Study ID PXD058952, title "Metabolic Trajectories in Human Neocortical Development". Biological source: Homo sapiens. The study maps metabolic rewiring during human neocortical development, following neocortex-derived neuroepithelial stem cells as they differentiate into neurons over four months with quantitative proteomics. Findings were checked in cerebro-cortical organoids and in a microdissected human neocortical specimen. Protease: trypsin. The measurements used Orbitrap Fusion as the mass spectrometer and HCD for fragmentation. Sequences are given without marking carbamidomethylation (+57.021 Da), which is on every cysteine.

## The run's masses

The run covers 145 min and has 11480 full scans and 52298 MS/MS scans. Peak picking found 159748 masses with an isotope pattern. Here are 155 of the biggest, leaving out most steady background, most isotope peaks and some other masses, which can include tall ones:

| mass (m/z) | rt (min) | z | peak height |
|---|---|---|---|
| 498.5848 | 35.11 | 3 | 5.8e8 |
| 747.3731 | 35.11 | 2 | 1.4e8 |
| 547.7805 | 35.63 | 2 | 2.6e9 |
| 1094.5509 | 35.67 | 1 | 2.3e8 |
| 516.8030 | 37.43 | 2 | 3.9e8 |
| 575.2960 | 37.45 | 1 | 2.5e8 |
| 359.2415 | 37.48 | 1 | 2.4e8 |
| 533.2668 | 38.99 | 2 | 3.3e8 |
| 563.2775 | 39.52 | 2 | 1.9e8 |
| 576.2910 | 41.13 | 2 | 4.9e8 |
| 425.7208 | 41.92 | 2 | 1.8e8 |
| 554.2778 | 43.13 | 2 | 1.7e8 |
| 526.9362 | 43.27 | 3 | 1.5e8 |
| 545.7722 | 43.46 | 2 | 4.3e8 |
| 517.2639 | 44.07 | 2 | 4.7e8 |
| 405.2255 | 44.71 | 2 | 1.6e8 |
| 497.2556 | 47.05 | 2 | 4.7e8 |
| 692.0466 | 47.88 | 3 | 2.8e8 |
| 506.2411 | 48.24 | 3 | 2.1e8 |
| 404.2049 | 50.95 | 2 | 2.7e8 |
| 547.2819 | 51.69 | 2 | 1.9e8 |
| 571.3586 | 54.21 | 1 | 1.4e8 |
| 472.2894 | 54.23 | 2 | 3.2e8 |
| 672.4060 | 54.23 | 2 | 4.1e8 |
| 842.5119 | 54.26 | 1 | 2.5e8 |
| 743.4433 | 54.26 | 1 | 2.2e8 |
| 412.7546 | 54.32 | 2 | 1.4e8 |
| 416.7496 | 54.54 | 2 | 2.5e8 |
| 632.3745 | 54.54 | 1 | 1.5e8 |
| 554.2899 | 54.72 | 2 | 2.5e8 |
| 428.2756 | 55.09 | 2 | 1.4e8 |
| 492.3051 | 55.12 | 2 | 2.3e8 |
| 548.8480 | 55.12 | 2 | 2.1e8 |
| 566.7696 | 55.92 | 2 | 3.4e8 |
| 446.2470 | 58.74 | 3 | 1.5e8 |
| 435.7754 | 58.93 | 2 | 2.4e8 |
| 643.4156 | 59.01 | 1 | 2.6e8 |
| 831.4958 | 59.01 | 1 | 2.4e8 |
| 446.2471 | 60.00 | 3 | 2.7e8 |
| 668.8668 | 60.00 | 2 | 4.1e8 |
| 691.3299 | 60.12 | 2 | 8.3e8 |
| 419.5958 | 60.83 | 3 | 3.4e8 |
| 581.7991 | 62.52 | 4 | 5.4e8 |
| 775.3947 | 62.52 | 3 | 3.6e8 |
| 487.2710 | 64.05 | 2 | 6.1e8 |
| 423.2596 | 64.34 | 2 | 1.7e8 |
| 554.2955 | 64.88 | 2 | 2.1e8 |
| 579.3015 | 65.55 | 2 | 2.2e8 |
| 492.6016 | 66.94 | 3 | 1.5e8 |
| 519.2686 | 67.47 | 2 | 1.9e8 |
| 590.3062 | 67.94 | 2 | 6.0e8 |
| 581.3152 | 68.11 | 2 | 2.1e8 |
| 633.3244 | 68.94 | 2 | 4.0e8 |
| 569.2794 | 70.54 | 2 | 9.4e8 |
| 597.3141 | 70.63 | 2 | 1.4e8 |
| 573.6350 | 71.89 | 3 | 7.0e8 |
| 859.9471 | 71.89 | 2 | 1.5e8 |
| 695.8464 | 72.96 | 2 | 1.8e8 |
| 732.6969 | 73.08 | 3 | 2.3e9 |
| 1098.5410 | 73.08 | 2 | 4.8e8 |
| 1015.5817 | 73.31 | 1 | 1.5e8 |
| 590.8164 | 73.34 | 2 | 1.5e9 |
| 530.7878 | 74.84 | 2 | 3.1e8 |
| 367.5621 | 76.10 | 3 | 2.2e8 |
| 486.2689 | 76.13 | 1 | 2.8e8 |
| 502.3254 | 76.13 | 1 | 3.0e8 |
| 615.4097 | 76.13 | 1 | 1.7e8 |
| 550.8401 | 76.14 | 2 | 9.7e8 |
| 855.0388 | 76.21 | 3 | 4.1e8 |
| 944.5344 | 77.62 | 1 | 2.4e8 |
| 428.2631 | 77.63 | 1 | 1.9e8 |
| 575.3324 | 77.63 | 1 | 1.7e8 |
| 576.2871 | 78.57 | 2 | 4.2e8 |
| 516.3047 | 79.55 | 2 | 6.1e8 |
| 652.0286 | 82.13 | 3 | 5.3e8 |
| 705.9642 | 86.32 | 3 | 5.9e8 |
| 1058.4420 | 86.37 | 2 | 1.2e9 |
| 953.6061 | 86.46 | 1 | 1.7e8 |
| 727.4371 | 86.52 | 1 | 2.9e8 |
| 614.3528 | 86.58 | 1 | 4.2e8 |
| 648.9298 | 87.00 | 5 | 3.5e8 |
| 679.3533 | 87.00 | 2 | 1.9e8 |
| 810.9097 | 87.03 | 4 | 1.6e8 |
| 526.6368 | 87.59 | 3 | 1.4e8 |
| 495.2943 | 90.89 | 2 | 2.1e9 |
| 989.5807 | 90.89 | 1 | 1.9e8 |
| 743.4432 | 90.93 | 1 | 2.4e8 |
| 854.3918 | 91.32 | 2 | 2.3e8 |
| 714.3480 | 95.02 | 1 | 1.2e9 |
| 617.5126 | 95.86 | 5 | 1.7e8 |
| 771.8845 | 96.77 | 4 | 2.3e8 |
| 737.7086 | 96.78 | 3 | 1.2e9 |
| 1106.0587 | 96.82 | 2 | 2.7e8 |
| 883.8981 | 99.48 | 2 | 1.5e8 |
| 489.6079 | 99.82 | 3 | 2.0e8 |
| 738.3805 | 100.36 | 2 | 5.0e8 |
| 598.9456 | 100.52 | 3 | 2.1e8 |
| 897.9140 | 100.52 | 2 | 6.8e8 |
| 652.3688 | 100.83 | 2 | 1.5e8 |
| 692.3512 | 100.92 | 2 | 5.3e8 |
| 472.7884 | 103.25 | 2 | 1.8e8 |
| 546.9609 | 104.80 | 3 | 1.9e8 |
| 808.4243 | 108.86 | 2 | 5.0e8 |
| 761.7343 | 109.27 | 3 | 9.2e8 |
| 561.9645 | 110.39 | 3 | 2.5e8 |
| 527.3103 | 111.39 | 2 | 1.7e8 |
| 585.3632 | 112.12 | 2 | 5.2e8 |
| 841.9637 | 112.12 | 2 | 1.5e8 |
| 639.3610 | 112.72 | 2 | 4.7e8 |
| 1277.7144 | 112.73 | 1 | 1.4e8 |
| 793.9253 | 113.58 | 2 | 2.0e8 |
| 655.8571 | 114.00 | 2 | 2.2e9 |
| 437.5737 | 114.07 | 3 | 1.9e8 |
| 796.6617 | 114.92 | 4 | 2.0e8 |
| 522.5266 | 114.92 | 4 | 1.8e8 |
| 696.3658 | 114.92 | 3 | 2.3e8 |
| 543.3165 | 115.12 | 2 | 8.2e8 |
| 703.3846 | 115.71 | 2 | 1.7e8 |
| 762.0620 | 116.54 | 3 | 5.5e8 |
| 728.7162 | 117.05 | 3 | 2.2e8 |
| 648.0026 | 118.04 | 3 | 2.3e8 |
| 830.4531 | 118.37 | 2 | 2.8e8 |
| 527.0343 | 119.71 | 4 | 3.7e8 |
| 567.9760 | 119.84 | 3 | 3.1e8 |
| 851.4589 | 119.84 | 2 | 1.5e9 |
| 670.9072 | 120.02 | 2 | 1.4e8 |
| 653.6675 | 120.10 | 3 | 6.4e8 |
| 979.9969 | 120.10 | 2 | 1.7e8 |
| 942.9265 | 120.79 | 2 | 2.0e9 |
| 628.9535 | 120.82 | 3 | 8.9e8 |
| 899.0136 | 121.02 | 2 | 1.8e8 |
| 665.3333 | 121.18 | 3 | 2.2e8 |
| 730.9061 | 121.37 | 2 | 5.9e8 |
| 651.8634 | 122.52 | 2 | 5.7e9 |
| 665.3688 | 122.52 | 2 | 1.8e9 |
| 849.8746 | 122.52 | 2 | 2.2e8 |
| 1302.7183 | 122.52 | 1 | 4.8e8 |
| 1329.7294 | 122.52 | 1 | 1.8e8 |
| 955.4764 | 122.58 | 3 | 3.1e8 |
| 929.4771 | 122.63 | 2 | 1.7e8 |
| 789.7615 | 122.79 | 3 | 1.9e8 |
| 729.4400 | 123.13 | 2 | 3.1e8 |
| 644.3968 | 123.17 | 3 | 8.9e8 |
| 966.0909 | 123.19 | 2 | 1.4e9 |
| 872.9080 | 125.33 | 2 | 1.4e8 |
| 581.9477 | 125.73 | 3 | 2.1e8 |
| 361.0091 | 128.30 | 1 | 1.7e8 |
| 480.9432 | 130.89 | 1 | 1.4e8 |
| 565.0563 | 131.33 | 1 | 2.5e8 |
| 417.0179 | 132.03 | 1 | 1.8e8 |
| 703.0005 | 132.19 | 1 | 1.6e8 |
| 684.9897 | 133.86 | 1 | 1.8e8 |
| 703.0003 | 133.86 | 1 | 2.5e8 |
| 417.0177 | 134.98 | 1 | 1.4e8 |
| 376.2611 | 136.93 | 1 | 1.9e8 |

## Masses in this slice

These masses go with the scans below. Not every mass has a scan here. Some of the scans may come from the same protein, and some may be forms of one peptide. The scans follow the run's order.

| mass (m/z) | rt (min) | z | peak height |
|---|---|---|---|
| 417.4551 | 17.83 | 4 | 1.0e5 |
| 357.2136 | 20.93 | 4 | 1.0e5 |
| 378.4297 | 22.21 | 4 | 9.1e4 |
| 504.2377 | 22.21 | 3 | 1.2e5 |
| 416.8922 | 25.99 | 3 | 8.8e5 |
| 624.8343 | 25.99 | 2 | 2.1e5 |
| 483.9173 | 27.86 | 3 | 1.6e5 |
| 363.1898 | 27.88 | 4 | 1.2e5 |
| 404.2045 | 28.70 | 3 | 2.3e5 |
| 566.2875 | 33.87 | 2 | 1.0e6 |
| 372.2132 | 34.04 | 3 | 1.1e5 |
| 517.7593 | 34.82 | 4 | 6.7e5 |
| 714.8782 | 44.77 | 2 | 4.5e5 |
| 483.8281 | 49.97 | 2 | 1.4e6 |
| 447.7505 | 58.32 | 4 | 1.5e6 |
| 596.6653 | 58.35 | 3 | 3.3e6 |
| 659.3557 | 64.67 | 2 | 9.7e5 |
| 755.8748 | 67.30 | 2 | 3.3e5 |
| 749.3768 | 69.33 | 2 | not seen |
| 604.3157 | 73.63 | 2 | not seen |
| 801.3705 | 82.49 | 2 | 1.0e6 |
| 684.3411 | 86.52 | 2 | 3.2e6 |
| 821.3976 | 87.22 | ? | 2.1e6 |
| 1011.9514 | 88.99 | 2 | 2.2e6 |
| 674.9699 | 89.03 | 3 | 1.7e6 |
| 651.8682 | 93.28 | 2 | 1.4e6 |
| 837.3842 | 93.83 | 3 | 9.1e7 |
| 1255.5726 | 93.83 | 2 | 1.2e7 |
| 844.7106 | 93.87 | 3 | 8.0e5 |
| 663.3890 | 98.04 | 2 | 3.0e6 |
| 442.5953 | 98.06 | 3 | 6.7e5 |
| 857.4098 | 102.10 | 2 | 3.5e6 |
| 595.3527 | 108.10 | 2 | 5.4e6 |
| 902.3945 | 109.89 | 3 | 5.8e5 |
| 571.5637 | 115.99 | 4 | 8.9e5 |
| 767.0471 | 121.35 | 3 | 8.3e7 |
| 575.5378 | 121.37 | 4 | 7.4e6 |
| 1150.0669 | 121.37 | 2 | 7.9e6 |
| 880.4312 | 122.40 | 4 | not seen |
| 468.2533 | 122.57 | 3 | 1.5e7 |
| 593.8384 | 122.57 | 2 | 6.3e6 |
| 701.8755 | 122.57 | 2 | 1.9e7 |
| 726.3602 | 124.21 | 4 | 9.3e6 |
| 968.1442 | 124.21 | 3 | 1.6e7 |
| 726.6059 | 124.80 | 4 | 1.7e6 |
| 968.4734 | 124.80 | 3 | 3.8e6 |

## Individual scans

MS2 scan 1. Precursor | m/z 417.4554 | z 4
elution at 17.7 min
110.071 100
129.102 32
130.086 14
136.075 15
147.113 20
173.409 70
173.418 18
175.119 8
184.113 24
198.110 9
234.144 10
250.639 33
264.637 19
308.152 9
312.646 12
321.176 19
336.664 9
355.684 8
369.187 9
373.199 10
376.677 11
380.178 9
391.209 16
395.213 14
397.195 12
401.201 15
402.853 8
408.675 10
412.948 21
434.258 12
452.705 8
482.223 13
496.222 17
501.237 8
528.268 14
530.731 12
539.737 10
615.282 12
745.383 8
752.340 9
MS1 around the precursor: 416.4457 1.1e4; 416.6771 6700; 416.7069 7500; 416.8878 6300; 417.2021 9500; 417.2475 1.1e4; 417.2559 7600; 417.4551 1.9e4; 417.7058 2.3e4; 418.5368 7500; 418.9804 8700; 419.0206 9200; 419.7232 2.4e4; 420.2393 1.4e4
Leading candidate: RFSHSGSYSSHISSK
Estimated probability: 99%
Protein: Zinc finger E-box-binding homeobox 1 (ZEB1, P37275) (or a close relative)
Assignments:
110.07	H immonium
129.10	y1-H2O
130.09	y1-NH3
136.08	Y immonium
147.11	y1
234.14	y2
264.64	b4++
308.15	b5++
321.18	y3
336.66	b6++
373.20	y7++
380.18	b7++
391.21	b3
412.95	prec-H2O++++
434.26	y4
452.71	b8-H2O++
496.22	b9-H2O++
528.27	b4
539.74	b10-H2O++
745.38	y7
752.34	b14-NH3++

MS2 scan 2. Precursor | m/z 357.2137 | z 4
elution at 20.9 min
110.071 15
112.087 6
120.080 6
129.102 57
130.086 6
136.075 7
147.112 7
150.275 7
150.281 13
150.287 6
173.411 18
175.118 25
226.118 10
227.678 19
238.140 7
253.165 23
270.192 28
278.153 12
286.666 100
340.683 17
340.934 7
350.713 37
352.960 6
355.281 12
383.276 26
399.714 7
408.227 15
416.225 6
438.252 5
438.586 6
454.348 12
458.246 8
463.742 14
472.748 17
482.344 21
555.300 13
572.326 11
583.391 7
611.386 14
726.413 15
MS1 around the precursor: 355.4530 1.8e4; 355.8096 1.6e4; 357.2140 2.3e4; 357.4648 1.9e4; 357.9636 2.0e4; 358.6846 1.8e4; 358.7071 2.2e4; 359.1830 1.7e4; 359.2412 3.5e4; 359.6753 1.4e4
Leading candidate: IRLVEDKPGSRR
Estimated probability: 99%
Protein: Serine/arginine-rich splicing factor 4 (SRSF4, Q08170)
Assignments:
112.09	R-NH3 immonium
175.12	y1
238.14	y4++
253.17	b2-NH3
270.19	b2
278.15	y5-NH3++
286.67	y5++
350.71	y6++
355.28	a3
383.28	b3
399.71	y7-NH3++
408.23	y7++
438.25	y11+++
438.59	y11+++ isotope
454.35	a4
458.25	y4-NH3
463.74	y8-H2O++
472.75	y8++
482.34	b4
555.30	y5-NH3
572.33	y5
583.39	a5
611.39	b5
726.41	b6

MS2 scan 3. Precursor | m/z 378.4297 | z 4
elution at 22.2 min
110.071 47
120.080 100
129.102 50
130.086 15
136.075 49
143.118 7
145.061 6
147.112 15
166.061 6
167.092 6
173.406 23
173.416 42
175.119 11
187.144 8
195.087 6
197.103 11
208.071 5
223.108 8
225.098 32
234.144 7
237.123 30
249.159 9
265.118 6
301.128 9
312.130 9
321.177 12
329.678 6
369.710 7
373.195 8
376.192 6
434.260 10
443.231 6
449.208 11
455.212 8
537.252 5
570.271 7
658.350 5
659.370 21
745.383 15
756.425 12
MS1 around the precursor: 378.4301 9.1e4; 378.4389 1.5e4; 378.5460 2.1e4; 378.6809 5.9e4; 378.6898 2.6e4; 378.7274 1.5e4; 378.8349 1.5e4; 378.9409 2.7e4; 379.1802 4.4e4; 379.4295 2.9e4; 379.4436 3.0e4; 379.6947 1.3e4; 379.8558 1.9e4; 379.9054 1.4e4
Compared with scan 1, the neutral mass is about 156.10 Da lighter. Shared peaks include that scan's y1, y2, y3, y4, y7 and y7++.
Leading candidate: FSHSGSYSSHISSK
Estimated probability: 99%
Protein: Zinc finger E-box-binding homeobox 1 (ZEB1, P37275) (or a close relative)
Assignments:
110.07	H immonium
120.08	F immonium
129.10	y1-H2O
130.09	y1-NH3
136.08	Y immonium
145.06	int. SG
147.11	y1
197.10	int. SH-CO
225.10	int. SH
234.14	y2
312.13	int. SHS
321.18	y3
329.68	y6++
373.20	y7++
434.26	y4
455.21	y13+++
570.27	y11++
658.35	y6
745.38	y7

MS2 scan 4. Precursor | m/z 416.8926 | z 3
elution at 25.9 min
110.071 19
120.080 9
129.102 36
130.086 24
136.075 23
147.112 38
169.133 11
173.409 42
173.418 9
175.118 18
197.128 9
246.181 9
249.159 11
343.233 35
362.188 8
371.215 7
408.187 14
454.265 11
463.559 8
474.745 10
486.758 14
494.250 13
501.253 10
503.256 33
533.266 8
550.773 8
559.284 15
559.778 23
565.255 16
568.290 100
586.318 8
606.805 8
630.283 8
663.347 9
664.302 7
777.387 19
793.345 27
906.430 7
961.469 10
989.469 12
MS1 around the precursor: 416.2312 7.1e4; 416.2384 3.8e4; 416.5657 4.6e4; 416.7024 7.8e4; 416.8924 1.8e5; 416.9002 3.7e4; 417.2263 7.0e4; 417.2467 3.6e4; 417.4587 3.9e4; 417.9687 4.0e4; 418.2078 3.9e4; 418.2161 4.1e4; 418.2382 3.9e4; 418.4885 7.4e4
Leading candidate: LYRETNEPVK
Estimated probability: 99%
Protein: X-ray repair cross-complementing protein 6 (XRCC6, P12956)
Assignments:
129.10	y1-H2O
130.09	y1-NH3
136.08	Y immonium
147.11	y1
169.13	int. PV-CO
197.13	int. PV
246.18	y2
249.16	a2
343.23	y3
454.27	y4-H2O
486.76	y8++
559.28	y9-H2O++
559.78	y9-NH3++
568.29	y9++
586.32	y5
663.35	b5
777.39	b6
906.43	b7

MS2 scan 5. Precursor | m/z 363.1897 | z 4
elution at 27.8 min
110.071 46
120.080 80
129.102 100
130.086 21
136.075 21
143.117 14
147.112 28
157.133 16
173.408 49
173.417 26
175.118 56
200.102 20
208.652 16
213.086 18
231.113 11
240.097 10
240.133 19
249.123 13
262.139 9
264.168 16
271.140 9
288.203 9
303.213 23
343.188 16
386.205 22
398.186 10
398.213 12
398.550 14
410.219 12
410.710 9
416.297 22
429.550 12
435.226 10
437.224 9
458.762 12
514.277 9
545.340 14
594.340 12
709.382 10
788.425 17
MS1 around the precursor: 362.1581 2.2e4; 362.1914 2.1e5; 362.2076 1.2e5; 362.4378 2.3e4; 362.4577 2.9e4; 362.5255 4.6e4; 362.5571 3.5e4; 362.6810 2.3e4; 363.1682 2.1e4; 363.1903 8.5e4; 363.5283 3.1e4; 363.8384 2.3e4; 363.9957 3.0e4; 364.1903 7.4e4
Leading candidate: QEFEKQDELKR
Estimated probability: 99%
Protein: Cullin-associated NEDD8-dissociated protein 1 (CAND1, Q86VP6) (or a close relative)
Assignments:
120.08	F immonium
175.12	y1
208.65	y3++
240.10	b2-H2O
264.17	y4-H2O++
303.21	y2
386.21	y6-NH3++
398.21	y9+++
398.55	y9+++ isotope
416.30	y3
458.76	y7++
514.28	y8-H2O++
545.34	y4
788.43	y6

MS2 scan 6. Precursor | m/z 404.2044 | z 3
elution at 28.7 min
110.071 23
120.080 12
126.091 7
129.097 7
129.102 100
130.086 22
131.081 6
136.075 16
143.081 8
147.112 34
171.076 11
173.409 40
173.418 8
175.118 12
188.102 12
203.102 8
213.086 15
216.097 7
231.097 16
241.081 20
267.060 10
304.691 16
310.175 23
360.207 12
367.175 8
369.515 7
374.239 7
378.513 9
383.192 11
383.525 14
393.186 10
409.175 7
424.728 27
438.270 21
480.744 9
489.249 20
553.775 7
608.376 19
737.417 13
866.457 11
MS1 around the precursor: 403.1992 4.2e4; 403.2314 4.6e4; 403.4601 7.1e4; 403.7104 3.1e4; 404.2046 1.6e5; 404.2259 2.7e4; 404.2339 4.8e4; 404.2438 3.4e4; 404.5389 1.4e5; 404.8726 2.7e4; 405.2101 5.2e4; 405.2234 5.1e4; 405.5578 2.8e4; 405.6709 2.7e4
Leading candidate: NTEEEGLKYK
Estimated probability: 99%
Protein: Bcl-2-associated transcription factor 1 (BCLAF1, Q9NYF8)
Assignments:
129.10	y1-H2O
130.09	y1-NH3
136.08	Y immonium
147.11	y1
188.10	a2
216.10	b2
304.69	y5++
310.18	y2
360.21	y6-H2O++
424.73	y7-H2O++
438.27	y3
489.25	y8-H2O++
608.38	y5
737.42	y6
866.46	y7

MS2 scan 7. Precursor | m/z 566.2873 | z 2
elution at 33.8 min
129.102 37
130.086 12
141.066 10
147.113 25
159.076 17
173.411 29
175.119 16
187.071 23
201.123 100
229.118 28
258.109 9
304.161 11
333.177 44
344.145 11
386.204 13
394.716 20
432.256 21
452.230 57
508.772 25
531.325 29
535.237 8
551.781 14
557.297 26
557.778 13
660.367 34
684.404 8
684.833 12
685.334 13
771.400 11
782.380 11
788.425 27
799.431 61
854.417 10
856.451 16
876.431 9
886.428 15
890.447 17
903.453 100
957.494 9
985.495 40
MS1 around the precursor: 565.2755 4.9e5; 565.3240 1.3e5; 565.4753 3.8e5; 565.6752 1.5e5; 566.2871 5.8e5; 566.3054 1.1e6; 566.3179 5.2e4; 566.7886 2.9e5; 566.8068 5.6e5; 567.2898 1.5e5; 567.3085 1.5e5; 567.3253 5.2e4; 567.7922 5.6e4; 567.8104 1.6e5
Leading candidate: DIDQEVKER
Estimated probability: 50%
Next best: DLDQEVKER [50%]
Protein: Cullin-associated NEDD8-dissociated protein 1 (CAND1, Q86VP6) (or a close relative)
Assignments under the best match:
175.12	y1
201.12	a2
229.12	b2
258.11	int. QE
304.16	y2
344.15	b3
386.20	y6-NH3++
394.72	y6++
432.26	y3
452.23	y7++
508.77	y8++
531.33	y4
660.37	y5
771.40	y6-NH3
788.43	y6
886.43	y7-NH3
903.45	y7

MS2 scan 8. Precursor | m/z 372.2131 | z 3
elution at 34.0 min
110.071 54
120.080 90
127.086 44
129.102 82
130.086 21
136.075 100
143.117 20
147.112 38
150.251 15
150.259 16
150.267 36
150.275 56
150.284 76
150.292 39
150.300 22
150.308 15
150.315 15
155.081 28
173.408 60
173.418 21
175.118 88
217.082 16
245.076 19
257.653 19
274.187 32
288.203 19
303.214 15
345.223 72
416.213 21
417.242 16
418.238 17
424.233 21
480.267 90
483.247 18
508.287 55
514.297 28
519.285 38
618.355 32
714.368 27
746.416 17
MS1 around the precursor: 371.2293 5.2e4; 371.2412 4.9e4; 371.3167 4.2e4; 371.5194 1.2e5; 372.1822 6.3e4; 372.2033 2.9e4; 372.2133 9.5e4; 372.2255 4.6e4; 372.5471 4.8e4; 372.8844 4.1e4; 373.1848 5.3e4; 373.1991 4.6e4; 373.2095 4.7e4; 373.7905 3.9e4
Leading candidate: GPLTQVTDRK
Estimated probability: 99%
Protein: Bifunctional polynucleotide phosphatase/kinase (PNKP, Q96T60)
Assignments:
127.09	a2
129.10	y1-H2O
130.09	y1-NH3
147.11	y1
155.08	b2
303.21	y2
418.24	y3
424.23	y7++
519.29	y4
618.36	y5
746.42	y6

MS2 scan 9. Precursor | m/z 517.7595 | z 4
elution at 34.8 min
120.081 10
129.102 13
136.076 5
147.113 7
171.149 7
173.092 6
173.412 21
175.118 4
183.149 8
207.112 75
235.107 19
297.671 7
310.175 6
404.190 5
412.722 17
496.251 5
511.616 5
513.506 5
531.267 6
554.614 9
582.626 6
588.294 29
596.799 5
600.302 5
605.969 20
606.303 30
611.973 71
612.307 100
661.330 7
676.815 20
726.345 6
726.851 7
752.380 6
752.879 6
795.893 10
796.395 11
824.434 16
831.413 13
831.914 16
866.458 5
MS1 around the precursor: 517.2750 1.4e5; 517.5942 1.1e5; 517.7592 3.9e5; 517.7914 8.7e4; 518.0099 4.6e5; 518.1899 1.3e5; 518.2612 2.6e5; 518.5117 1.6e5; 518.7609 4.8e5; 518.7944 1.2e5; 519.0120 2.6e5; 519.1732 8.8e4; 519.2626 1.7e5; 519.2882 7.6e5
Compared with scan 6, this peptide measures about 857.42 Da heavier. The peaks in common include scan 6's y1, y2 and y7.
Leading candidate: SFATASHRNTEEEGLKYK
Estimated probability: 90%
Protein: Bcl-2-associated transcription factor 1 (BCLAF1, Q9NYF8)
Assignments:
120.08	F immonium
129.10	y1-H2O
136.08	Y immonium
147.11	y1
173.09	int. AT
207.11	a2
235.11	b2
310.18	y2
554.61	y14+++
588.29	y15+++
596.80	y10-H2O++
611.97	y16+++
612.31	y16+++ isotope
752.38	y12++
752.88	y12++ isotope
795.89	y13++
796.40	y13++ isotope
831.41	y14++
831.91	y14++ isotope
866.46	y7

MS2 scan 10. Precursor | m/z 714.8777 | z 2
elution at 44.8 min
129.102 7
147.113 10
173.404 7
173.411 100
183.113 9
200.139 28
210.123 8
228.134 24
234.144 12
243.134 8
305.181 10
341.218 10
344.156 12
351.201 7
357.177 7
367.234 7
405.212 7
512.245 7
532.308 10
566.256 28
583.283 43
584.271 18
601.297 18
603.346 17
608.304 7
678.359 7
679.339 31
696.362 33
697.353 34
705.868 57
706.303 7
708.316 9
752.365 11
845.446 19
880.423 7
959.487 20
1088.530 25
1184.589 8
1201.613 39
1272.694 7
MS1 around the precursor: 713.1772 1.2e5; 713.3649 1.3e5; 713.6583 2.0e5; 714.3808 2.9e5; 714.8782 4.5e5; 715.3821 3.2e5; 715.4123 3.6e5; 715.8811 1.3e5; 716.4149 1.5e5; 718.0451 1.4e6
Leading candidate: QVLENNQANLASK
Estimated probability: 99%
Protein: Zinc finger E-box-binding homeobox 1 (ZEB1, P37275)
Assignments:
129.10	y1-H2O
147.11	y1
200.14	a2
210.12	b2-H2O
228.13	b2
234.14	y2
243.13	int. LE
305.18	y3
341.22	b3
357.18	int. LEN
532.31	y5
603.35	y6
705.87	prec-H2O++
845.45	y8
880.42	b8-NH3
959.49	y9
1088.53	y10
1184.59	y11-NH3
1201.61	y11

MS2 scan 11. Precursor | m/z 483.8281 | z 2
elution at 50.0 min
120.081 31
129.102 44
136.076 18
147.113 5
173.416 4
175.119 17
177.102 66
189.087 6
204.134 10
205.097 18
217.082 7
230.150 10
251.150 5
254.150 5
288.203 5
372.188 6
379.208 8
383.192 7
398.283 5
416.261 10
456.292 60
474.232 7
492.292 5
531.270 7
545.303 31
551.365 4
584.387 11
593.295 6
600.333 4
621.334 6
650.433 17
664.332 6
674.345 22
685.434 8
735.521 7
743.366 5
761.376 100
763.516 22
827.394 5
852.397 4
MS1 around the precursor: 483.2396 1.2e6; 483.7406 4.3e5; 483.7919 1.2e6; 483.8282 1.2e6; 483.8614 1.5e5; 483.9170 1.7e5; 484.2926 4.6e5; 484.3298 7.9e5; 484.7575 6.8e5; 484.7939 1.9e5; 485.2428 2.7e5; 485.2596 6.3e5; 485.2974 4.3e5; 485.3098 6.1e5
Leading candidate: LRPIAVIKG
Estimated probability: 90%
Protein: RNA-splicing ligase RtcB homolog (RTCB, Q9Y3I0)
Assignments:
204.13	y2
551.37	b5
650.43	b6
735.52	a7
763.52	b7
Probable second peptide in the scan: GFSEEQLR [z=2] - y1 175.12, b2 205.10, y2 288.20, y3 416.26, y4 545.30, y5 674.35, y6 761.38

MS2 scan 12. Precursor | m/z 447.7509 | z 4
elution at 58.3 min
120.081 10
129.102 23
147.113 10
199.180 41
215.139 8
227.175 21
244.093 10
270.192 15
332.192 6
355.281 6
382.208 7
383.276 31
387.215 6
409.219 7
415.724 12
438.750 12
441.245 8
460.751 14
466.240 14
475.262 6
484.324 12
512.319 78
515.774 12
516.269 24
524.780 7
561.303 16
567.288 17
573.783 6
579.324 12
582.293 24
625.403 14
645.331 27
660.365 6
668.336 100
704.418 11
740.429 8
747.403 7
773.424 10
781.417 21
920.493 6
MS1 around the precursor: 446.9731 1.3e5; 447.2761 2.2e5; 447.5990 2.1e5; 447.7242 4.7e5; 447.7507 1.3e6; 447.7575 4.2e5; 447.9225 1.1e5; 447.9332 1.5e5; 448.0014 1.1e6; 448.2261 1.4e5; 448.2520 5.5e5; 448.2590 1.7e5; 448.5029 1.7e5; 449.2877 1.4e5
Leading candidate: RILELDQFKGQQGQK
Estimated probability: 99%
Protein: X-ray repair cross-complementing protein 6 (XRCC6, P12956)
Assignments:
120.08	F immonium
129.10	y1-H2O
147.11	y1
199.18	int. IL-CO
227.18	int. IL
244.09	int. DQ
270.19	b2
332.19	y3
355.28	a3
383.28	b3
387.22	y7++
460.75	y8++
484.32	a4
512.32	b4
516.27	y9-NH3++
524.78	y9++
573.78	y10-NH3++
582.29	y10++
625.40	b5
645.33	y6
740.43	b6
773.42	y7
920.49	y8

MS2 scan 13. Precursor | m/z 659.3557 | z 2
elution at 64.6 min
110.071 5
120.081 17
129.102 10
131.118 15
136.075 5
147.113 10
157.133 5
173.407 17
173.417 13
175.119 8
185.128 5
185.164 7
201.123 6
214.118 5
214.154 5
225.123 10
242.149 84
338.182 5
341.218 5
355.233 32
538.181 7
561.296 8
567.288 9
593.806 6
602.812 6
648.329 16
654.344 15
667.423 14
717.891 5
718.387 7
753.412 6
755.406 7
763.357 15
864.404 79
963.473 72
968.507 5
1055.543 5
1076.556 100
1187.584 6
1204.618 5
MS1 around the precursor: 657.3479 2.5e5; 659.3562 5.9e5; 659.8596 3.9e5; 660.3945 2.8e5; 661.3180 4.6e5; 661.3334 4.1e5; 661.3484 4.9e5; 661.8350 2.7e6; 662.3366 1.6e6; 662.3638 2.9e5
Leading candidate: IQIVTDSASVER
Estimated probability: 99%
Protein: Nuclear receptor subfamily 2 group C member 2 (NR2C2, P49116)
Assignments:
175.12	y1
201.12	int. VT
214.15	a2
225.12	b2-NH3
242.15	b2
341.22	int. QIV
355.23	b3
561.30	y5
593.81	y11-H2O++
602.81	y11++
648.33	y6
763.36	y7
864.40	y8
963.47	y9
1076.56	y10
1187.58	y11-NH3
1204.62	y11

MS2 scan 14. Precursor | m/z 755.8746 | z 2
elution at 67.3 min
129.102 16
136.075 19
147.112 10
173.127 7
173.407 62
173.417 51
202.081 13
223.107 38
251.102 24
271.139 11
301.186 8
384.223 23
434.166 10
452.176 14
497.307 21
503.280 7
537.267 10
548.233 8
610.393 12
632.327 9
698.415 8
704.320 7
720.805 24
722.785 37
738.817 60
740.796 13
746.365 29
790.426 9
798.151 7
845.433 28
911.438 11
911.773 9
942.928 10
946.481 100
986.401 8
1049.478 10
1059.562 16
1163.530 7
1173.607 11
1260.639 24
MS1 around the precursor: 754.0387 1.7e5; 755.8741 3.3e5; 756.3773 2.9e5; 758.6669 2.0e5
Leading candidate: SYSNITVNEDQIK
Estimated probability: 99%
Protein: A-kinase anchor protein 9 (AKAP9, Q99996)
Assignments:
129.10	y1-H2O
136.08	Y immonium
147.11	y1
202.08	int. SN
223.11	a2
251.10	b2
434.17	b4-H2O
452.18	b4
503.28	y4
548.23	b5-NH3
632.33	y5
746.37	y6
845.43	y7
946.48	y8
1059.56	y9
1173.61	y10
1260.64	y11

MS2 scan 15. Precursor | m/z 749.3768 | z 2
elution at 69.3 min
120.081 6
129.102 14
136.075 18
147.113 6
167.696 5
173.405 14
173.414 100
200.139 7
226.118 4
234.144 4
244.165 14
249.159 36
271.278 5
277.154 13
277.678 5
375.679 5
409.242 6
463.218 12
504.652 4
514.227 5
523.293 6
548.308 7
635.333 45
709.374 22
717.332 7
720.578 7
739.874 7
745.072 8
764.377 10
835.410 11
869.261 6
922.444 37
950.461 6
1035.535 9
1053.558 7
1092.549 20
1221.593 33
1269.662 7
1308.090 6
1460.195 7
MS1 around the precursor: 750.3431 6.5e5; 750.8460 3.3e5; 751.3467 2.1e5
Leading candidate: YIEGLSAESNSISK
Estimated probability: 99%
Protein: Protein polybromo-1 (PBRM1, Q86U86)
Assignments:
129.10	y1-H2O
136.08	Y immonium
147.11	y1
234.14	y2
249.16	a2
277.15	b2
463.22	b4
548.31	y5
635.33	y6
764.38	y7
835.41	y8
922.44	y9
1035.54	y10
1092.55	y11
1221.59	y12

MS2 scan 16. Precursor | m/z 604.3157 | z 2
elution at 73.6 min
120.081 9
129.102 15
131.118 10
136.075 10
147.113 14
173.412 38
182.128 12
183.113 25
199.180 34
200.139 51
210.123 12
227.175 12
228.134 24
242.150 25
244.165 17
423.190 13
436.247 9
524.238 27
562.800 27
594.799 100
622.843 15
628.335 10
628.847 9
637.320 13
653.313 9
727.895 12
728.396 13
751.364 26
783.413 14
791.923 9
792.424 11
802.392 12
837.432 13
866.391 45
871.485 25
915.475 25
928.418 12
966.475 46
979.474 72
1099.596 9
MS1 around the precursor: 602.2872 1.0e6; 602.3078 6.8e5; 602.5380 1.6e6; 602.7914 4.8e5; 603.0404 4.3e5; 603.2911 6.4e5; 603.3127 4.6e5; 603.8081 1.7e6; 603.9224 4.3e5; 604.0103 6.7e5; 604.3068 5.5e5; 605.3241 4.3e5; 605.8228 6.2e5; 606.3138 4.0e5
Leading candidate: LQEALEFETK
Estimated probability: 90%
Protein: Dachshund homolog 1 (DACH1, Q9UI36)
Assignments:
120.08	F immonium
129.10	y1-H2O
147.11	y1
242.15	b2
653.31	y5
837.43	y7
966.48	y8

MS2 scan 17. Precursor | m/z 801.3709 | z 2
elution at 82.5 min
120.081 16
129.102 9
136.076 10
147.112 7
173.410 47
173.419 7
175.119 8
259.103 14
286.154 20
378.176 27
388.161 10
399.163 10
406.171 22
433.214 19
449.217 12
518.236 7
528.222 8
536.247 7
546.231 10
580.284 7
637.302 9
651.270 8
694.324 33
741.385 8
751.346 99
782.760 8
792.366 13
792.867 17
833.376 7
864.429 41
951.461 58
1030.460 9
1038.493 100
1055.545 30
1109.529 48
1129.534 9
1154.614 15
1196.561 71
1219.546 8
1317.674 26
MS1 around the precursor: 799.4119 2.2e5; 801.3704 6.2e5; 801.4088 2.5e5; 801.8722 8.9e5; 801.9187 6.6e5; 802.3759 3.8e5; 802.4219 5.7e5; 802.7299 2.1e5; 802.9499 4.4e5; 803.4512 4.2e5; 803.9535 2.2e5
Leading candidate: SGGGFSASSLGGGFGGGSR
Estimated probability: 99%
Protein: Keratin, type I cytoskeletal 9 (KRT9, P35527) (or a close relative), a common contaminant
Assignments:
120.08	F immonium
175.12	y1
259.10	b4
378.18	a5
388.16	b5-H2O
406.17	b5
433.21	y5
546.23	b7-H2O
580.28	y6
637.30	y7
651.27	b8
694.32	y8
751.35	y9
792.37	prec-H2O++
792.87	prec-H2O++ isotope
833.38	b10-H2O
864.43	y10
951.46	y11
1038.49	y12
1109.53	y13
1196.56	y14

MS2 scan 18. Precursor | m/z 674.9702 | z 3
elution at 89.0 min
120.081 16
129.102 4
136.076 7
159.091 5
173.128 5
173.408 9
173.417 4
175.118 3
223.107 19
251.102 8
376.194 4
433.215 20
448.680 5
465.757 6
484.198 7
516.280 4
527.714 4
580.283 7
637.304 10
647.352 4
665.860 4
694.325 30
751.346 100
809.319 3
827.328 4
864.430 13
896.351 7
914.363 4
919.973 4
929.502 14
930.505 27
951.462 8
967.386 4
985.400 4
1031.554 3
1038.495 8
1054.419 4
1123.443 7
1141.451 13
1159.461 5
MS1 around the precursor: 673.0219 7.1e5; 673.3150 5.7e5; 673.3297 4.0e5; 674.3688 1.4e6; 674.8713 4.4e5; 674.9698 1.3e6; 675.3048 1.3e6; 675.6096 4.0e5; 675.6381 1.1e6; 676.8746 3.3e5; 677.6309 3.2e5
Relative to scan 17, the neutral mass is about 421.16 Da heavier. Shared peaks include scan 17's y5, y6, y7, y8, y9, y10, y11 and y12. Shifted by that mass: that scan's b5 to 827.33 (b10 here).
Leading candidate: SYGGGSGGGFSASSLGGGFGGGSR
Estimated probability: 99%
Protein: Keratin, type I cytoskeletal 9 (KRT9, P35527) (or a close relative), a common contaminant
Assignments:
120.08	F immonium
136.08	Y immonium
175.12	y1
223.11	a2
251.10	b2
376.19	y4
433.22	y5
580.28	y6
637.30	y7
694.33	y8
751.35	y9
809.32	b10-H2O
827.33	b10
864.43	y10
896.35	b11-H2O
914.36	b11
951.46	y11
967.39	b12-H2O
985.40	b12
1038.50	y12
1054.42	b13-H2O
1141.45	b14-H2O
1159.46	b14

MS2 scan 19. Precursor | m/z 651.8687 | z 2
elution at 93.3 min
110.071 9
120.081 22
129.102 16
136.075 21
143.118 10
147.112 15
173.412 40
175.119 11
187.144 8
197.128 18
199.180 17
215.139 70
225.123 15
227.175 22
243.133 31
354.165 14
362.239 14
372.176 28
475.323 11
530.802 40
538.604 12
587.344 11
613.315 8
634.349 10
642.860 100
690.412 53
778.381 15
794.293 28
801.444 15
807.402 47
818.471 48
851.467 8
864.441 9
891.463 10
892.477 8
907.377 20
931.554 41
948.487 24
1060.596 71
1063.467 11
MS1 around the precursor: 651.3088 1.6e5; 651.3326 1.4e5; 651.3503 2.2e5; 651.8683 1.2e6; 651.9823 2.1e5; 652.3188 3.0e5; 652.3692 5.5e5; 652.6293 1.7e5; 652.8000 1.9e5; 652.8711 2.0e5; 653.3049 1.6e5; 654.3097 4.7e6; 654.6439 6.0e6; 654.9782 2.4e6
Leading candidate: EIELQSQLSKK
Estimated probability: 99%
Protein: Keratin, type I cytoskeletal 9 (KRT9, P35527) (or a close relative), a common contaminant
Assignments:
129.10	y1-H2O
147.11	y1
215.14	a2
225.12	b2-H2O
243.13	b2
354.17	b3-H2O
362.24	y3
372.18	b3
475.32	y4
530.80	y9++
587.34	y10++
613.32	b5
642.86	prec-H2O++
690.41	y6
801.44	y7-NH3
818.47	y7
931.55	y8
1060.60	y9

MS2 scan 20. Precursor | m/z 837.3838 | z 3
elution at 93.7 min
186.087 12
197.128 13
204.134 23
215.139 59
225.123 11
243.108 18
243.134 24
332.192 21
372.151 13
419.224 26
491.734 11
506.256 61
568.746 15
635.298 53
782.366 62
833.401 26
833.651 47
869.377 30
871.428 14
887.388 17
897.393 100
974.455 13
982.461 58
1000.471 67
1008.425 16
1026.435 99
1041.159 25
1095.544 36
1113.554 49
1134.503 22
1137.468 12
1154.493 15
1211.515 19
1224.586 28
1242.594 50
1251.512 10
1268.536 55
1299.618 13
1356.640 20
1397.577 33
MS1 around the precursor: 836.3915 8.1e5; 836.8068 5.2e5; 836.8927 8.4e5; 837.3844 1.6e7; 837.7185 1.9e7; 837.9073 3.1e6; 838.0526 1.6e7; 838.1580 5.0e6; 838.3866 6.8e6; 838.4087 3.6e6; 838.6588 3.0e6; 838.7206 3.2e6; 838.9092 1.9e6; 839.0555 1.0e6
Leading candidate: EIETYHNLLEGGQEDFESSGAGK
Estimated probability: 99%
Protein: Keratin, type I cytoskeletal 9 (KRT9, P35527) (or a close relative), a common contaminant
Assignments:
186.09	int. GQ
204.13	y2
215.14	a2
225.12	b2-H2O
243.11	int. GGQ
243.13	b2
332.19	y4
372.15	int. EGGQ
419.22	y5
491.73	b8-H2O++
506.26	y6
568.75	y11-H2O++
635.30	y7
782.37	y8
869.38	b7-H2O
887.39	b7
897.39	y9
982.46	b8-H2O
1000.47	b8
1008.43	y10-H2O
1026.44	y10
1095.54	b9-H2O
1113.55	b9
1134.50	y21++
1137.47	y11-NH3
1154.49	y11
1211.52	y12
1224.59	b10-H2O
1242.59	b10
1251.51	y13-NH3
1268.54	y13
1299.62	b11
1356.64	b12
1397.58	y14

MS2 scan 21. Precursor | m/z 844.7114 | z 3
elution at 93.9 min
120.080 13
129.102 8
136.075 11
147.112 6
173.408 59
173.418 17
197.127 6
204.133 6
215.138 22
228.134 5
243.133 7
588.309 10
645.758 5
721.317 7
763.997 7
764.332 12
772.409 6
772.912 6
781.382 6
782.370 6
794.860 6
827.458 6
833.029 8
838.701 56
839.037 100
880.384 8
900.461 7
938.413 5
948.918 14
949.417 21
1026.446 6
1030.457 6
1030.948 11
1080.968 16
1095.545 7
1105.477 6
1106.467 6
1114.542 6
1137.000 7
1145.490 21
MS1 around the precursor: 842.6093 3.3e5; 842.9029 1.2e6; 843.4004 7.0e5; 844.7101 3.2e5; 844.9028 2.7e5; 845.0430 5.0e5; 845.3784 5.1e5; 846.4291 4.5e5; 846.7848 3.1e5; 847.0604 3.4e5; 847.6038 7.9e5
Leading candidate: EIETYHNLLEGGQEDFESSGAGK, carrying a sodium ion in place of a proton (+21.982 Da) at an undetermined site
Estimated probability: 40%
Protein: Keratin, type I cytoskeletal 9 (KRT9, P35527) (or a close relative), a common contaminant, if the peptide is right
Assignments:
120.08	F immonium
129.10	y1-H2O
136.08	Y immonium
147.11	y1
204.13	y2
215.14	a2
228.13	int. NL
243.13	b2
764.00	y21+++
764.33	y21+++ isotope
782.37	y8
838.70	prec-H2O+++
839.04	prec-NH3+++
880.38	y17++
948.92	y18++
949.42	b16++
1026.45	y10
1030.46	y19++
1080.97	y20++
1095.55	b9-H2O
1137.00	y21-NH3++
1145.49	y21++

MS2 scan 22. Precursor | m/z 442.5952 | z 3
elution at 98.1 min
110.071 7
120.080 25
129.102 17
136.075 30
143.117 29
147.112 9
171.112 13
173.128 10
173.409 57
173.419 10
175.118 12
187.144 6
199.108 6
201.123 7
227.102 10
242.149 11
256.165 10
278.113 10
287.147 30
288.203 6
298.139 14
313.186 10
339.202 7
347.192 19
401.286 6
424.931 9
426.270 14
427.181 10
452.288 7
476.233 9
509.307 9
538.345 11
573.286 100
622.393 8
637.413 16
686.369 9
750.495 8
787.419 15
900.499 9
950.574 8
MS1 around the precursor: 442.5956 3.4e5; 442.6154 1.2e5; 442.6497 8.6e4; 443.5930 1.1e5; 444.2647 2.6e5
Leading candidate: AVAALLTIPEAEK
Estimated probability: 99%
Protein: Cullin-associated NEDD8-dissociated protein 1 (CAND1, Q86VP6)
Assignments:
129.10	y1-H2O
143.12	a2
147.11	y1
171.11	b2
199.11	int. PE-CO
227.10	int. PE
242.15	b3
256.17	int. AAL
287.15	y5++
298.14	int. PEA
313.19	b4
347.19	y3
426.27	b5
427.18	int. PEAE
476.23	y4
573.29	y5
622.39	b7-H2O
686.37	y6
787.42	y7
900.50	y8

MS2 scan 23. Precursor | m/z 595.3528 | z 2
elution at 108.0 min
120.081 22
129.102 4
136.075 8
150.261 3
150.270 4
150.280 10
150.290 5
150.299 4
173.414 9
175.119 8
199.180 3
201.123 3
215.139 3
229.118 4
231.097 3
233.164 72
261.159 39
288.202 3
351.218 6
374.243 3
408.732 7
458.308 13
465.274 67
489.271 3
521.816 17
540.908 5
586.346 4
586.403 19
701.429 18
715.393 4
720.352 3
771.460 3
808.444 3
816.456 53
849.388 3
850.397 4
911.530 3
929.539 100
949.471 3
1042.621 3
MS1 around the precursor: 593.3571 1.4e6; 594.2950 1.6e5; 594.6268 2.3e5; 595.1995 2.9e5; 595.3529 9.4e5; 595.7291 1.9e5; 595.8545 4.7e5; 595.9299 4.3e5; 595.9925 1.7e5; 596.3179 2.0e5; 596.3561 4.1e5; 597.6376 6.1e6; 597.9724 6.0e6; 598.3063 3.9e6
Leading candidate: FLEVAQITLR
Estimated probability: 95%
Protein: Prospero homeobox protein 1 (PROX1, Q92786)
Assignments:
120.08	F immonium
175.12	y1
201.12	int. EV-CO
215.14	int. IT
229.12	int. EV
233.16	a2
261.16	b2
288.20	y2
351.22	y6++
465.27	y8++
489.27	b4
521.82	y9++
586.35	prec-H2O++
701.43	y6
911.53	y8-H2O
929.54	y8
1042.62	y9

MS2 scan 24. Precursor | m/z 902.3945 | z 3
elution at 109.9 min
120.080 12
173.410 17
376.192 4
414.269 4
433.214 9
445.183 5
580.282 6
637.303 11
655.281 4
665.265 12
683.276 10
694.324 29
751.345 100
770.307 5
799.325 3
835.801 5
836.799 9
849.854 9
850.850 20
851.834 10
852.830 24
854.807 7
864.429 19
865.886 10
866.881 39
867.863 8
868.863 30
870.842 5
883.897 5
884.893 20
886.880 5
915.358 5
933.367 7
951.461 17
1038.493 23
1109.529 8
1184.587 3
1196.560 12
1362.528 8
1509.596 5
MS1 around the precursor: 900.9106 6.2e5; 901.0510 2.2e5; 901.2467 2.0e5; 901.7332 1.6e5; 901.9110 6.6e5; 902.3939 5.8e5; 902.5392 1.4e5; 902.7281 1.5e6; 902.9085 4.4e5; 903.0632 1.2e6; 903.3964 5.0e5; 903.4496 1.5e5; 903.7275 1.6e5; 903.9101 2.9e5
Compared with scan 18, this peptide measures about 682.27 Da heavier. Shared peaks include that scan's y5, y6, y7, y8, y9, y10, y11 and y12. Shifted by that mass: scan 18's b2 to 933.37 (b10 here), b10 to 1509.60 (b18 here).
Leading candidate: GGGGSFGYSYGGGSGGGFSASSLGGGFGGGSR
Estimated probability: 90%
Protein: Keratin, type I cytoskeletal 9 (KRT9, P35527) (or a close relative), a common contaminant
Assignments:
120.08	F immonium
376.19	y4
433.21	y5
445.18	b6-H2O
580.28	y6
637.30	y7
655.28	a8
665.27	b8-H2O
683.28	b8
694.32	y8
751.35	y9
770.31	b9
864.43	y10
915.36	b10-H2O
933.37	b10
951.46	y11
1038.49	y12
1109.53	y13
1196.56	y14
1362.53	b17
1509.60	b18

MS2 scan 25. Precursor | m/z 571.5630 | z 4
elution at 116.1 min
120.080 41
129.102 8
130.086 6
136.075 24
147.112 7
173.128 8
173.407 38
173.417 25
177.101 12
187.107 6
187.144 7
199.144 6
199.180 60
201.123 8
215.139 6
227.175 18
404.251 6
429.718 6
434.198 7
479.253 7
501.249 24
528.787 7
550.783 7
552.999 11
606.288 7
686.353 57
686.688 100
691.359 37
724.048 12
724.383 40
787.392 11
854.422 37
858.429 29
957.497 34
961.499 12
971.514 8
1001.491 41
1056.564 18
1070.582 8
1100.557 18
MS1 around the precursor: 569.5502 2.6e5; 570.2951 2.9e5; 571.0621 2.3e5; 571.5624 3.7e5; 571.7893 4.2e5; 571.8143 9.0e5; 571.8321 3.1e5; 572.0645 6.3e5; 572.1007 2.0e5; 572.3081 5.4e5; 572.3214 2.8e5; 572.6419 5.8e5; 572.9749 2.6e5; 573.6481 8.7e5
Leading candidate: IISSDRDLLAVVFYGTEK[+14.0157]DK
Estimated probability: 35%
Protein: X-ray repair cross-complementing protein 6 (XRCC6, P12956), if the peptide is right
Assignments:
120.08	F immonium
129.10	y1-H2O
130.09	y1-NH3
136.08	Y immonium
147.11	y1
173.13	int. IS-CO
199.14	int. VV
199.18	a2
201.12	int. IS
227.18	b2
404.25	y3
501.25	y8++
550.78	y9++
686.35	y18+++
686.69	y18+++ isotope
691.36	y6
724.05	y19+++
787.39	b7
854.42	y7
1001.49	y8
1100.56	y9

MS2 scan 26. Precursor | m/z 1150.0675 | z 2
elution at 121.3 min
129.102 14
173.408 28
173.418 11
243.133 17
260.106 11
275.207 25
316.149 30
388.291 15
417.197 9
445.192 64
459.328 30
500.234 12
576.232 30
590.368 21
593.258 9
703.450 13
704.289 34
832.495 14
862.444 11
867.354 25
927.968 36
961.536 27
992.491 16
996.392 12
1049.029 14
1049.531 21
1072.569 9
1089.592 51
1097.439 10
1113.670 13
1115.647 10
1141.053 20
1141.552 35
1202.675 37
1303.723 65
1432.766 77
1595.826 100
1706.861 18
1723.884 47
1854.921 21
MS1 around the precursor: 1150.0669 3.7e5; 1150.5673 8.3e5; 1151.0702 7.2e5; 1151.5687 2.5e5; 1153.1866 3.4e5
Leading candidate: SDLEMQYETLQEELMALKK
Estimated probability: 99%
Protein: Keratin, type I cytoskeletal 9 (KRT9, P35527) (or a close relative), a common contaminant
Assignments:
129.10	y1-H2O
243.13	int. LE
260.11	int. MQ
275.21	y2
316.15	b3
388.29	y3
417.20	a4
445.19	b4
459.33	y4
500.23	int. LQEE
576.23	b5
590.37	y5
703.45	y6
704.29	b6
832.50	y7
862.44	y14++
867.35	b7
927.97	y15++
961.54	y8
992.49	y16++
996.39	b8
1049.03	y17++
1049.53	y17++ isotope
1072.57	y9-NH3
1089.59	y9
1097.44	b9
1141.05	prec-H2O++
1141.55	prec-NH3++
1202.68	y10
1303.72	y11
1432.77	y12
1595.83	y13
1706.86	y14-NH3
1723.88	y14
1854.92	y15

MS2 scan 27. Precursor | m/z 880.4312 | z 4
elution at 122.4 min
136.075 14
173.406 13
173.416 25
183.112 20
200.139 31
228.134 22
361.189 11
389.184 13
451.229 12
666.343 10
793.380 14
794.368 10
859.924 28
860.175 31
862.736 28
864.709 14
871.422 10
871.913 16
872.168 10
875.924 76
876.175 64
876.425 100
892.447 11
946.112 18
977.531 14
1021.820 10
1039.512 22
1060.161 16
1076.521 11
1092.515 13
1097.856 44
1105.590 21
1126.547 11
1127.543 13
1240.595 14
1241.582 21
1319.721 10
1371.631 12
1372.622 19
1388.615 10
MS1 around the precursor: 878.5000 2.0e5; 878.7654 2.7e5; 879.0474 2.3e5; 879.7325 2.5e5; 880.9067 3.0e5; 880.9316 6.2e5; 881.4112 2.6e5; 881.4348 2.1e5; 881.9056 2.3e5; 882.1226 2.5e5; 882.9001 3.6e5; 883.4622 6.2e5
Leading candidate: QVLDNLTM[+31.9898]EKSDLEMQYETLQEELM[+15.9949]ALKK
Estimated probability: 20%
Next best: QVLDNLTMEKSDLEM[+31.9898]QYETLQEELM[+15.9949]ALKK [15%]
Protein: Keratin, type I cytoskeletal 9 (KRT9, P35527) (or a close relative), a common contaminant, if the peptide is right
Assignments under the best match:
136.08	Y immonium
200.14	a2
228.13	b2
666.34	b6-NH3
875.92	prec-H2O++++
876.18	prec-NH3++++
876.43	prec-NH3++++ isotope
946.11	y23+++
977.53	y8
1021.82	y25+++
1060.16	y26+++
1097.86	y27+++
1105.59	y9
1319.72	y11

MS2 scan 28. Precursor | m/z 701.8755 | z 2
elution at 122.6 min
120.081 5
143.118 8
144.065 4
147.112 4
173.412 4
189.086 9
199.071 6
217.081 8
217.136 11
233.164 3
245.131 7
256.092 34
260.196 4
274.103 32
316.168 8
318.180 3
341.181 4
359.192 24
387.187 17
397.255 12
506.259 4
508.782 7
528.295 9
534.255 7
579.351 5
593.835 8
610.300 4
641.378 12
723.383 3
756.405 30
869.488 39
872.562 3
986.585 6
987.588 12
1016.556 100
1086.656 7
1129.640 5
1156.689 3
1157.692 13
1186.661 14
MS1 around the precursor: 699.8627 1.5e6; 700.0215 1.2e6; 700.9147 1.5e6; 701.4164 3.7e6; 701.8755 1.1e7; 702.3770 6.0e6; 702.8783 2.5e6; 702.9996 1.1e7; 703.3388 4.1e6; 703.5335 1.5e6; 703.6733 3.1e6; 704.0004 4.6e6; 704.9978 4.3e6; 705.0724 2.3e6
Leading candidate: DTGIFLDLMHLK
Estimated probability: 99%
Protein: X-ray repair cross-complementing protein 6 (XRCC6, P12956)
Assignments:
120.08	F immonium
147.11	y1
189.09	a2
199.07	b2-H2O
217.08	b2
217.14	int. LM-CO
245.13	int. LM
256.09	b3-H2O
260.20	y2
274.10	b3
318.18	int. GIF
359.19	a4
387.19	b4
397.26	y3
506.26	a5
508.78	y8++
528.30	y4
534.26	b5
593.84	y10++
641.38	y5
756.41	y6
869.49	y7
1016.56	y8
1129.64	y9
1186.66	y10

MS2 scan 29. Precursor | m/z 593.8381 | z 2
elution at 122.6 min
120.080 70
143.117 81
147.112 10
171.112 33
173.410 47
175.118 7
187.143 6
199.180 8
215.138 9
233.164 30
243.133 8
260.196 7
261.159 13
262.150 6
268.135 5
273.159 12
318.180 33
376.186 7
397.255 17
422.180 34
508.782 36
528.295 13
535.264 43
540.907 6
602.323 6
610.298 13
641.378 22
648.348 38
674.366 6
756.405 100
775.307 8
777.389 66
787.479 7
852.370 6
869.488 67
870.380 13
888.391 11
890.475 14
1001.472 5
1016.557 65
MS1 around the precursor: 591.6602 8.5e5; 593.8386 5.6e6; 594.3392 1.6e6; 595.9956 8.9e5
Relative to scan 28, this peptide measures about 216.07 Da lighter. The two peak together, so the shorter may have broken off the longer in the ion source. Recurring here: scan 28's y2, y3, y4, y5, y6, y7, y8 and y8++. Shifted by that mass: scan 28's b4 to 171.11 (b2 here), b5 to 318.18 (b3 here).
Leading candidate: GIFLDLMHLK
Estimated probability: 99%
Protein: X-ray repair cross-complementing protein 6 (XRCC6, P12956)
Assignments:
120.08	F immonium
143.12	a2
147.11	y1
171.11	b2
233.16	int. IF-CO
260.20	y2
261.16	int. IF
318.18	b3
376.19	int. FLD
397.26	y3
508.78	y8++
528.30	y4
641.38	y5
756.41	y6
869.49	y7
1016.56	y8

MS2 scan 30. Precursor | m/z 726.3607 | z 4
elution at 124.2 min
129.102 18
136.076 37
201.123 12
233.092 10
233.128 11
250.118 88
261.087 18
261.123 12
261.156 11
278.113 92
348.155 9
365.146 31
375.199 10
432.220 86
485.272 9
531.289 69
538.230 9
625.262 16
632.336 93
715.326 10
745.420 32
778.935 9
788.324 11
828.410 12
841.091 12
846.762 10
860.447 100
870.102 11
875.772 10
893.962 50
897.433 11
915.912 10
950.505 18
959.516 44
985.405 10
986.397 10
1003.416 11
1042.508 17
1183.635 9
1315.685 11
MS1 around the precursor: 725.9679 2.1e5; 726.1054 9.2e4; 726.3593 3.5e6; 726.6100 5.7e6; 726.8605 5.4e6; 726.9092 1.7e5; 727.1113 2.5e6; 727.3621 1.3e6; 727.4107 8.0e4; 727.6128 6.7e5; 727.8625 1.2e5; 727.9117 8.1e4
Leading candidate: NYSPYYNTIDDLKDQIVDLTVGNNK
Estimated probability: 99%
Protein: Keratin, type I cytoskeletal 9 (KRT9, P35527) (or a close relative), a common contaminant
Assignments:
129.10	y1-H2O
136.08	Y immonium
201.12	int. TV
233.13	int. PY-CO
250.12	a2
261.09	b2-NH3
261.12	int. PY
261.16	y2
278.11	b2
348.16	int. YSP
365.15	b3
375.20	y3
432.22	y4
485.27	int. LKDQ
531.29	y5
538.23	int. PYYN
625.26	b5
632.34	y6
745.42	y7
778.94	y14++
788.32	b6
846.76	y22+++
860.45	y8
875.77	y23+++
893.96	y16++
915.91	b15++
950.51	y17++
959.52	y9
985.41	b8-H2O
986.40	b8-NH3
1003.42	b8
1183.64	y11-NH3
1315.69	y12

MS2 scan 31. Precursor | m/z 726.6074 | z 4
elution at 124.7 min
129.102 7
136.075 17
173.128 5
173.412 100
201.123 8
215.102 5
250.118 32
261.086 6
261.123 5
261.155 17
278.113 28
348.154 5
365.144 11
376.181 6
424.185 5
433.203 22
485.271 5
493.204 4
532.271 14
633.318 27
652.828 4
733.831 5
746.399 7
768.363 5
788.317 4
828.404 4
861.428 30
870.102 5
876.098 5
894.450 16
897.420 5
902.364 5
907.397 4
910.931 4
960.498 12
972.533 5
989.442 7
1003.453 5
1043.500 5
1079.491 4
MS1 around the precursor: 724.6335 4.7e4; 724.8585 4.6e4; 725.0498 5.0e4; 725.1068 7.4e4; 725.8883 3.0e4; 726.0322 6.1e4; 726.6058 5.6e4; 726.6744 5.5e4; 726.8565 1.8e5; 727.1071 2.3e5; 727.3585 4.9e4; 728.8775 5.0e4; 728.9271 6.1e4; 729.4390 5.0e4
Relative to scan 30, this peptide measures about 0.99 Da heavier. Shared peaks include scan 30's b2, b3, b6 and y2. Moved by the same mass: that scan's y3 to 376.18, y4 to 433.20, y5 to 532.27, y6 to 633.32, y7 to 746.40.
Leading candidate: NYSPYYNTIDDLKDQIVDLTVGN[+0.9840]NK
Estimated probability: 95%
Protein: Keratin, type I cytoskeletal 9 (KRT9, P35527) (or a close relative), a common contaminant
Assignments:
129.10	y1-H2O
136.08	Y immonium
173.13	int. TV-CO
201.12	int. TV
215.10	int. VD
250.12	a2
261.09	b2-NH3
261.12	int. PY
261.16	y2
278.11	b2
348.15	int. YSP
365.14	b3
376.18	y3
424.19	int. PYY
433.20	y4
485.27	int. LKDQ
532.27	y5
633.32	y6
746.40	y7
788.32	b6
861.43	y8
876.10	y23+++
894.45	y16++
902.36	b7
907.40	b15-NH3++
960.50	y9
1079.49	b18++

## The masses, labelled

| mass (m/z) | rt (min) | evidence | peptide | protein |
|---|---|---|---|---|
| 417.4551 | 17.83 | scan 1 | RFSHSGSYSSHISSK | ZEB1 (or a close relative) |
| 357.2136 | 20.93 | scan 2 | IRLVEDKPGSRR | SRSF4 |
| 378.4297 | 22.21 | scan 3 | FSHSGSYSSHISSK | ZEB1 (or a close relative) |
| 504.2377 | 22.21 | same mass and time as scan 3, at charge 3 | FSHSGSYSSHISSK | ZEB1 (or a close relative) |
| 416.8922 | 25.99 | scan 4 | LYRETNEPVK | XRCC6 |
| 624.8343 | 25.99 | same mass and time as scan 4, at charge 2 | LYRETNEPVK | XRCC6 |
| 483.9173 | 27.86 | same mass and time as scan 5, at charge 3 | QEFEKQDELKR | CAND1 (or a close relative) |
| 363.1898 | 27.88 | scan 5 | QEFEKQDELKR | CAND1 (or a close relative) |
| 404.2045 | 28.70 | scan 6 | NTEEEGLKYK | BCLAF1 |
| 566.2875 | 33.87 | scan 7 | DIDQEVKER (I or L uncertain) | CAND1 (or a close relative) |
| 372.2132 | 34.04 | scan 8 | GPLTQVTDRK | PNKP |
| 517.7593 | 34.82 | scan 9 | SFATASHRNTEEEGLKYK | BCLAF1 |
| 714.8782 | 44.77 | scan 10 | QVLENNQANLASK | ZEB1 |
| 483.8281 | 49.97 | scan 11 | LRPIAVIKG | RTCB |
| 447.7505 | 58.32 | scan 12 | RILELDQFKGQQGQK | XRCC6 |
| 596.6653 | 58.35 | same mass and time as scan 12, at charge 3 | RILELDQFKGQQGQK | XRCC6 |
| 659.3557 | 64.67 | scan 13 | IQIVTDSASVER | NR2C2 |
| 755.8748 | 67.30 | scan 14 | SYSNITVNEDQIK | AKAP9 |
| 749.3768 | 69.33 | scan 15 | YIEGLSAESNSISK | PBRM1 |
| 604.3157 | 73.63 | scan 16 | LQEALEFETK | DACH1 |
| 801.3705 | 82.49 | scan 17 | SGGGFSASSLGGGFGGGSR | KRT9 (or a close relative), a contaminant |
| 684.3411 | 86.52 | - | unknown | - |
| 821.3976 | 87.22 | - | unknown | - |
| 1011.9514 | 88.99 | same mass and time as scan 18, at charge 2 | SYGGGSGGGFSASSLGGGFGGGSR | KRT9 (or a close relative), a contaminant |
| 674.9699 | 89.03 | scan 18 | SYGGGSGGGFSASSLGGGFGGGSR | KRT9 (or a close relative), a contaminant |
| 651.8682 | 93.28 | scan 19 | EIELQSQLSKK | KRT9 (or a close relative), a contaminant |
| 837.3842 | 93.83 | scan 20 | EIETYHNLLEGGQEDFESSGAGK | KRT9 (or a close relative), a contaminant |
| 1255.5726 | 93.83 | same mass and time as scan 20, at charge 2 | EIETYHNLLEGGQEDFESSGAGK | KRT9 (or a close relative), a contaminant |
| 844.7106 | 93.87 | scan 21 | EIETYHNLLEGGQEDFESSGAGK and a sodium ion in place of a proton (+21.982 Da), position not fixed by the fragments (only a guess) | KRT9 (or a close relative), a contaminant, if the peptide is right |
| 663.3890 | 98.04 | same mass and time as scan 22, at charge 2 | AVAALLTIPEAEK | CAND1 |
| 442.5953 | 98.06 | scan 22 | AVAALLTIPEAEK | CAND1 |
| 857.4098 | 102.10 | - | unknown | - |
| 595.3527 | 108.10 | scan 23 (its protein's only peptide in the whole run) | FLEVAQITLR | PROX1 (rests on one peptide) |
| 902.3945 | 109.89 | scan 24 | GGGGSFGYSYGGGSGGGFSASSLGGGFGGGSR | KRT9 (or a close relative), a contaminant |
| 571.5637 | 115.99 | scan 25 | IISSDRDLLAVVFYGTEK[+14.0157]DK (only a guess) | XRCC6, if the peptide is right |
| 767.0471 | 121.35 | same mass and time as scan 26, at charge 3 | SDLEMQYETLQEELMALKK | KRT9 (or a close relative), a contaminant |
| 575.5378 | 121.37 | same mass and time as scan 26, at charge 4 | SDLEMQYETLQEELMALKK | KRT9 (or a close relative), a contaminant |
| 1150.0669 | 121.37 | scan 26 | SDLEMQYETLQEELMALKK | KRT9 (or a close relative), a contaminant |
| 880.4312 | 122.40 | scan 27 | QVLDNLTM[+31.9898]EKSDLEMQYETLQEELM[+15.9949]ALKK (only a guess) | KRT9 (or a close relative), a contaminant, if the peptide is right |
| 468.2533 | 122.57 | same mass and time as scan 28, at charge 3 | DTGIFLDLMHLK | XRCC6 |
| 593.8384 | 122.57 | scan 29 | GIFLDLMHLK | XRCC6 |
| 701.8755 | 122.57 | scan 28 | DTGIFLDLMHLK | XRCC6 |
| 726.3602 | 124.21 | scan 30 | NYSPYYNTIDDLKDQIVDLTVGNNK | KRT9 (or a close relative), a contaminant |
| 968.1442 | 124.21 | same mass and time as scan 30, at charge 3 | NYSPYYNTIDDLKDQIVDLTVGNNK | KRT9 (or a close relative), a contaminant |
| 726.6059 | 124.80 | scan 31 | NYSPYYNTIDDLKDQIVDLTVGN[+0.9840]NK | KRT9 (or a close relative), a contaminant |
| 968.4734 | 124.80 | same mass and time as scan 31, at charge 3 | NYSPYYNTIDDLKDQIVDLTVGN[+0.9840]NK | KRT9 (or a close relative), a contaminant |

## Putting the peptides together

- Scans 1, 3 and 10: 3 peptides of Zinc finger E-box-binding homeobox 1 (ZEB1, P37275). These scans cover residues 276-290 and 427-439 of its 1124 residues. 2 of the peptides could also come from a close relative.
- Scans 4, 12, 28 and 29: 4 peptides of X-ray repair cross-complementing protein 6 (XRCC6, P12956). These scans cover residues 115-129, 195-206 and 288-297 of its 609 residues. Scan 25 may belong here too.
- Scans 5, 7 and 22: 3 peptides of Cullin-associated NEDD8-dissociated protein 1 (CAND1, Q86VP6). These scans cover residues 580-588, 1164-1174 and 1179-1191 of its 1230 residues. 2 of the peptides could also come from a close relative.
- Scans 6 and 9: 2 peptides of Bcl-2-associated transcription factor 1 (BCLAF1, Q9NYF8). These scans cover residues 422-439 of its 920 residues.
- Scans 17, 18, 19, 20, 24, 26, 30 and 31: 7 peptides of Keratin, type I cytoskeletal 9 (KRT9, P35527), a common contaminant. These scans cover residues 64-95, 200-224, 272-290, 381-391 and 450-472 of its 623 residues. Scans 21 and 27 may belong here too.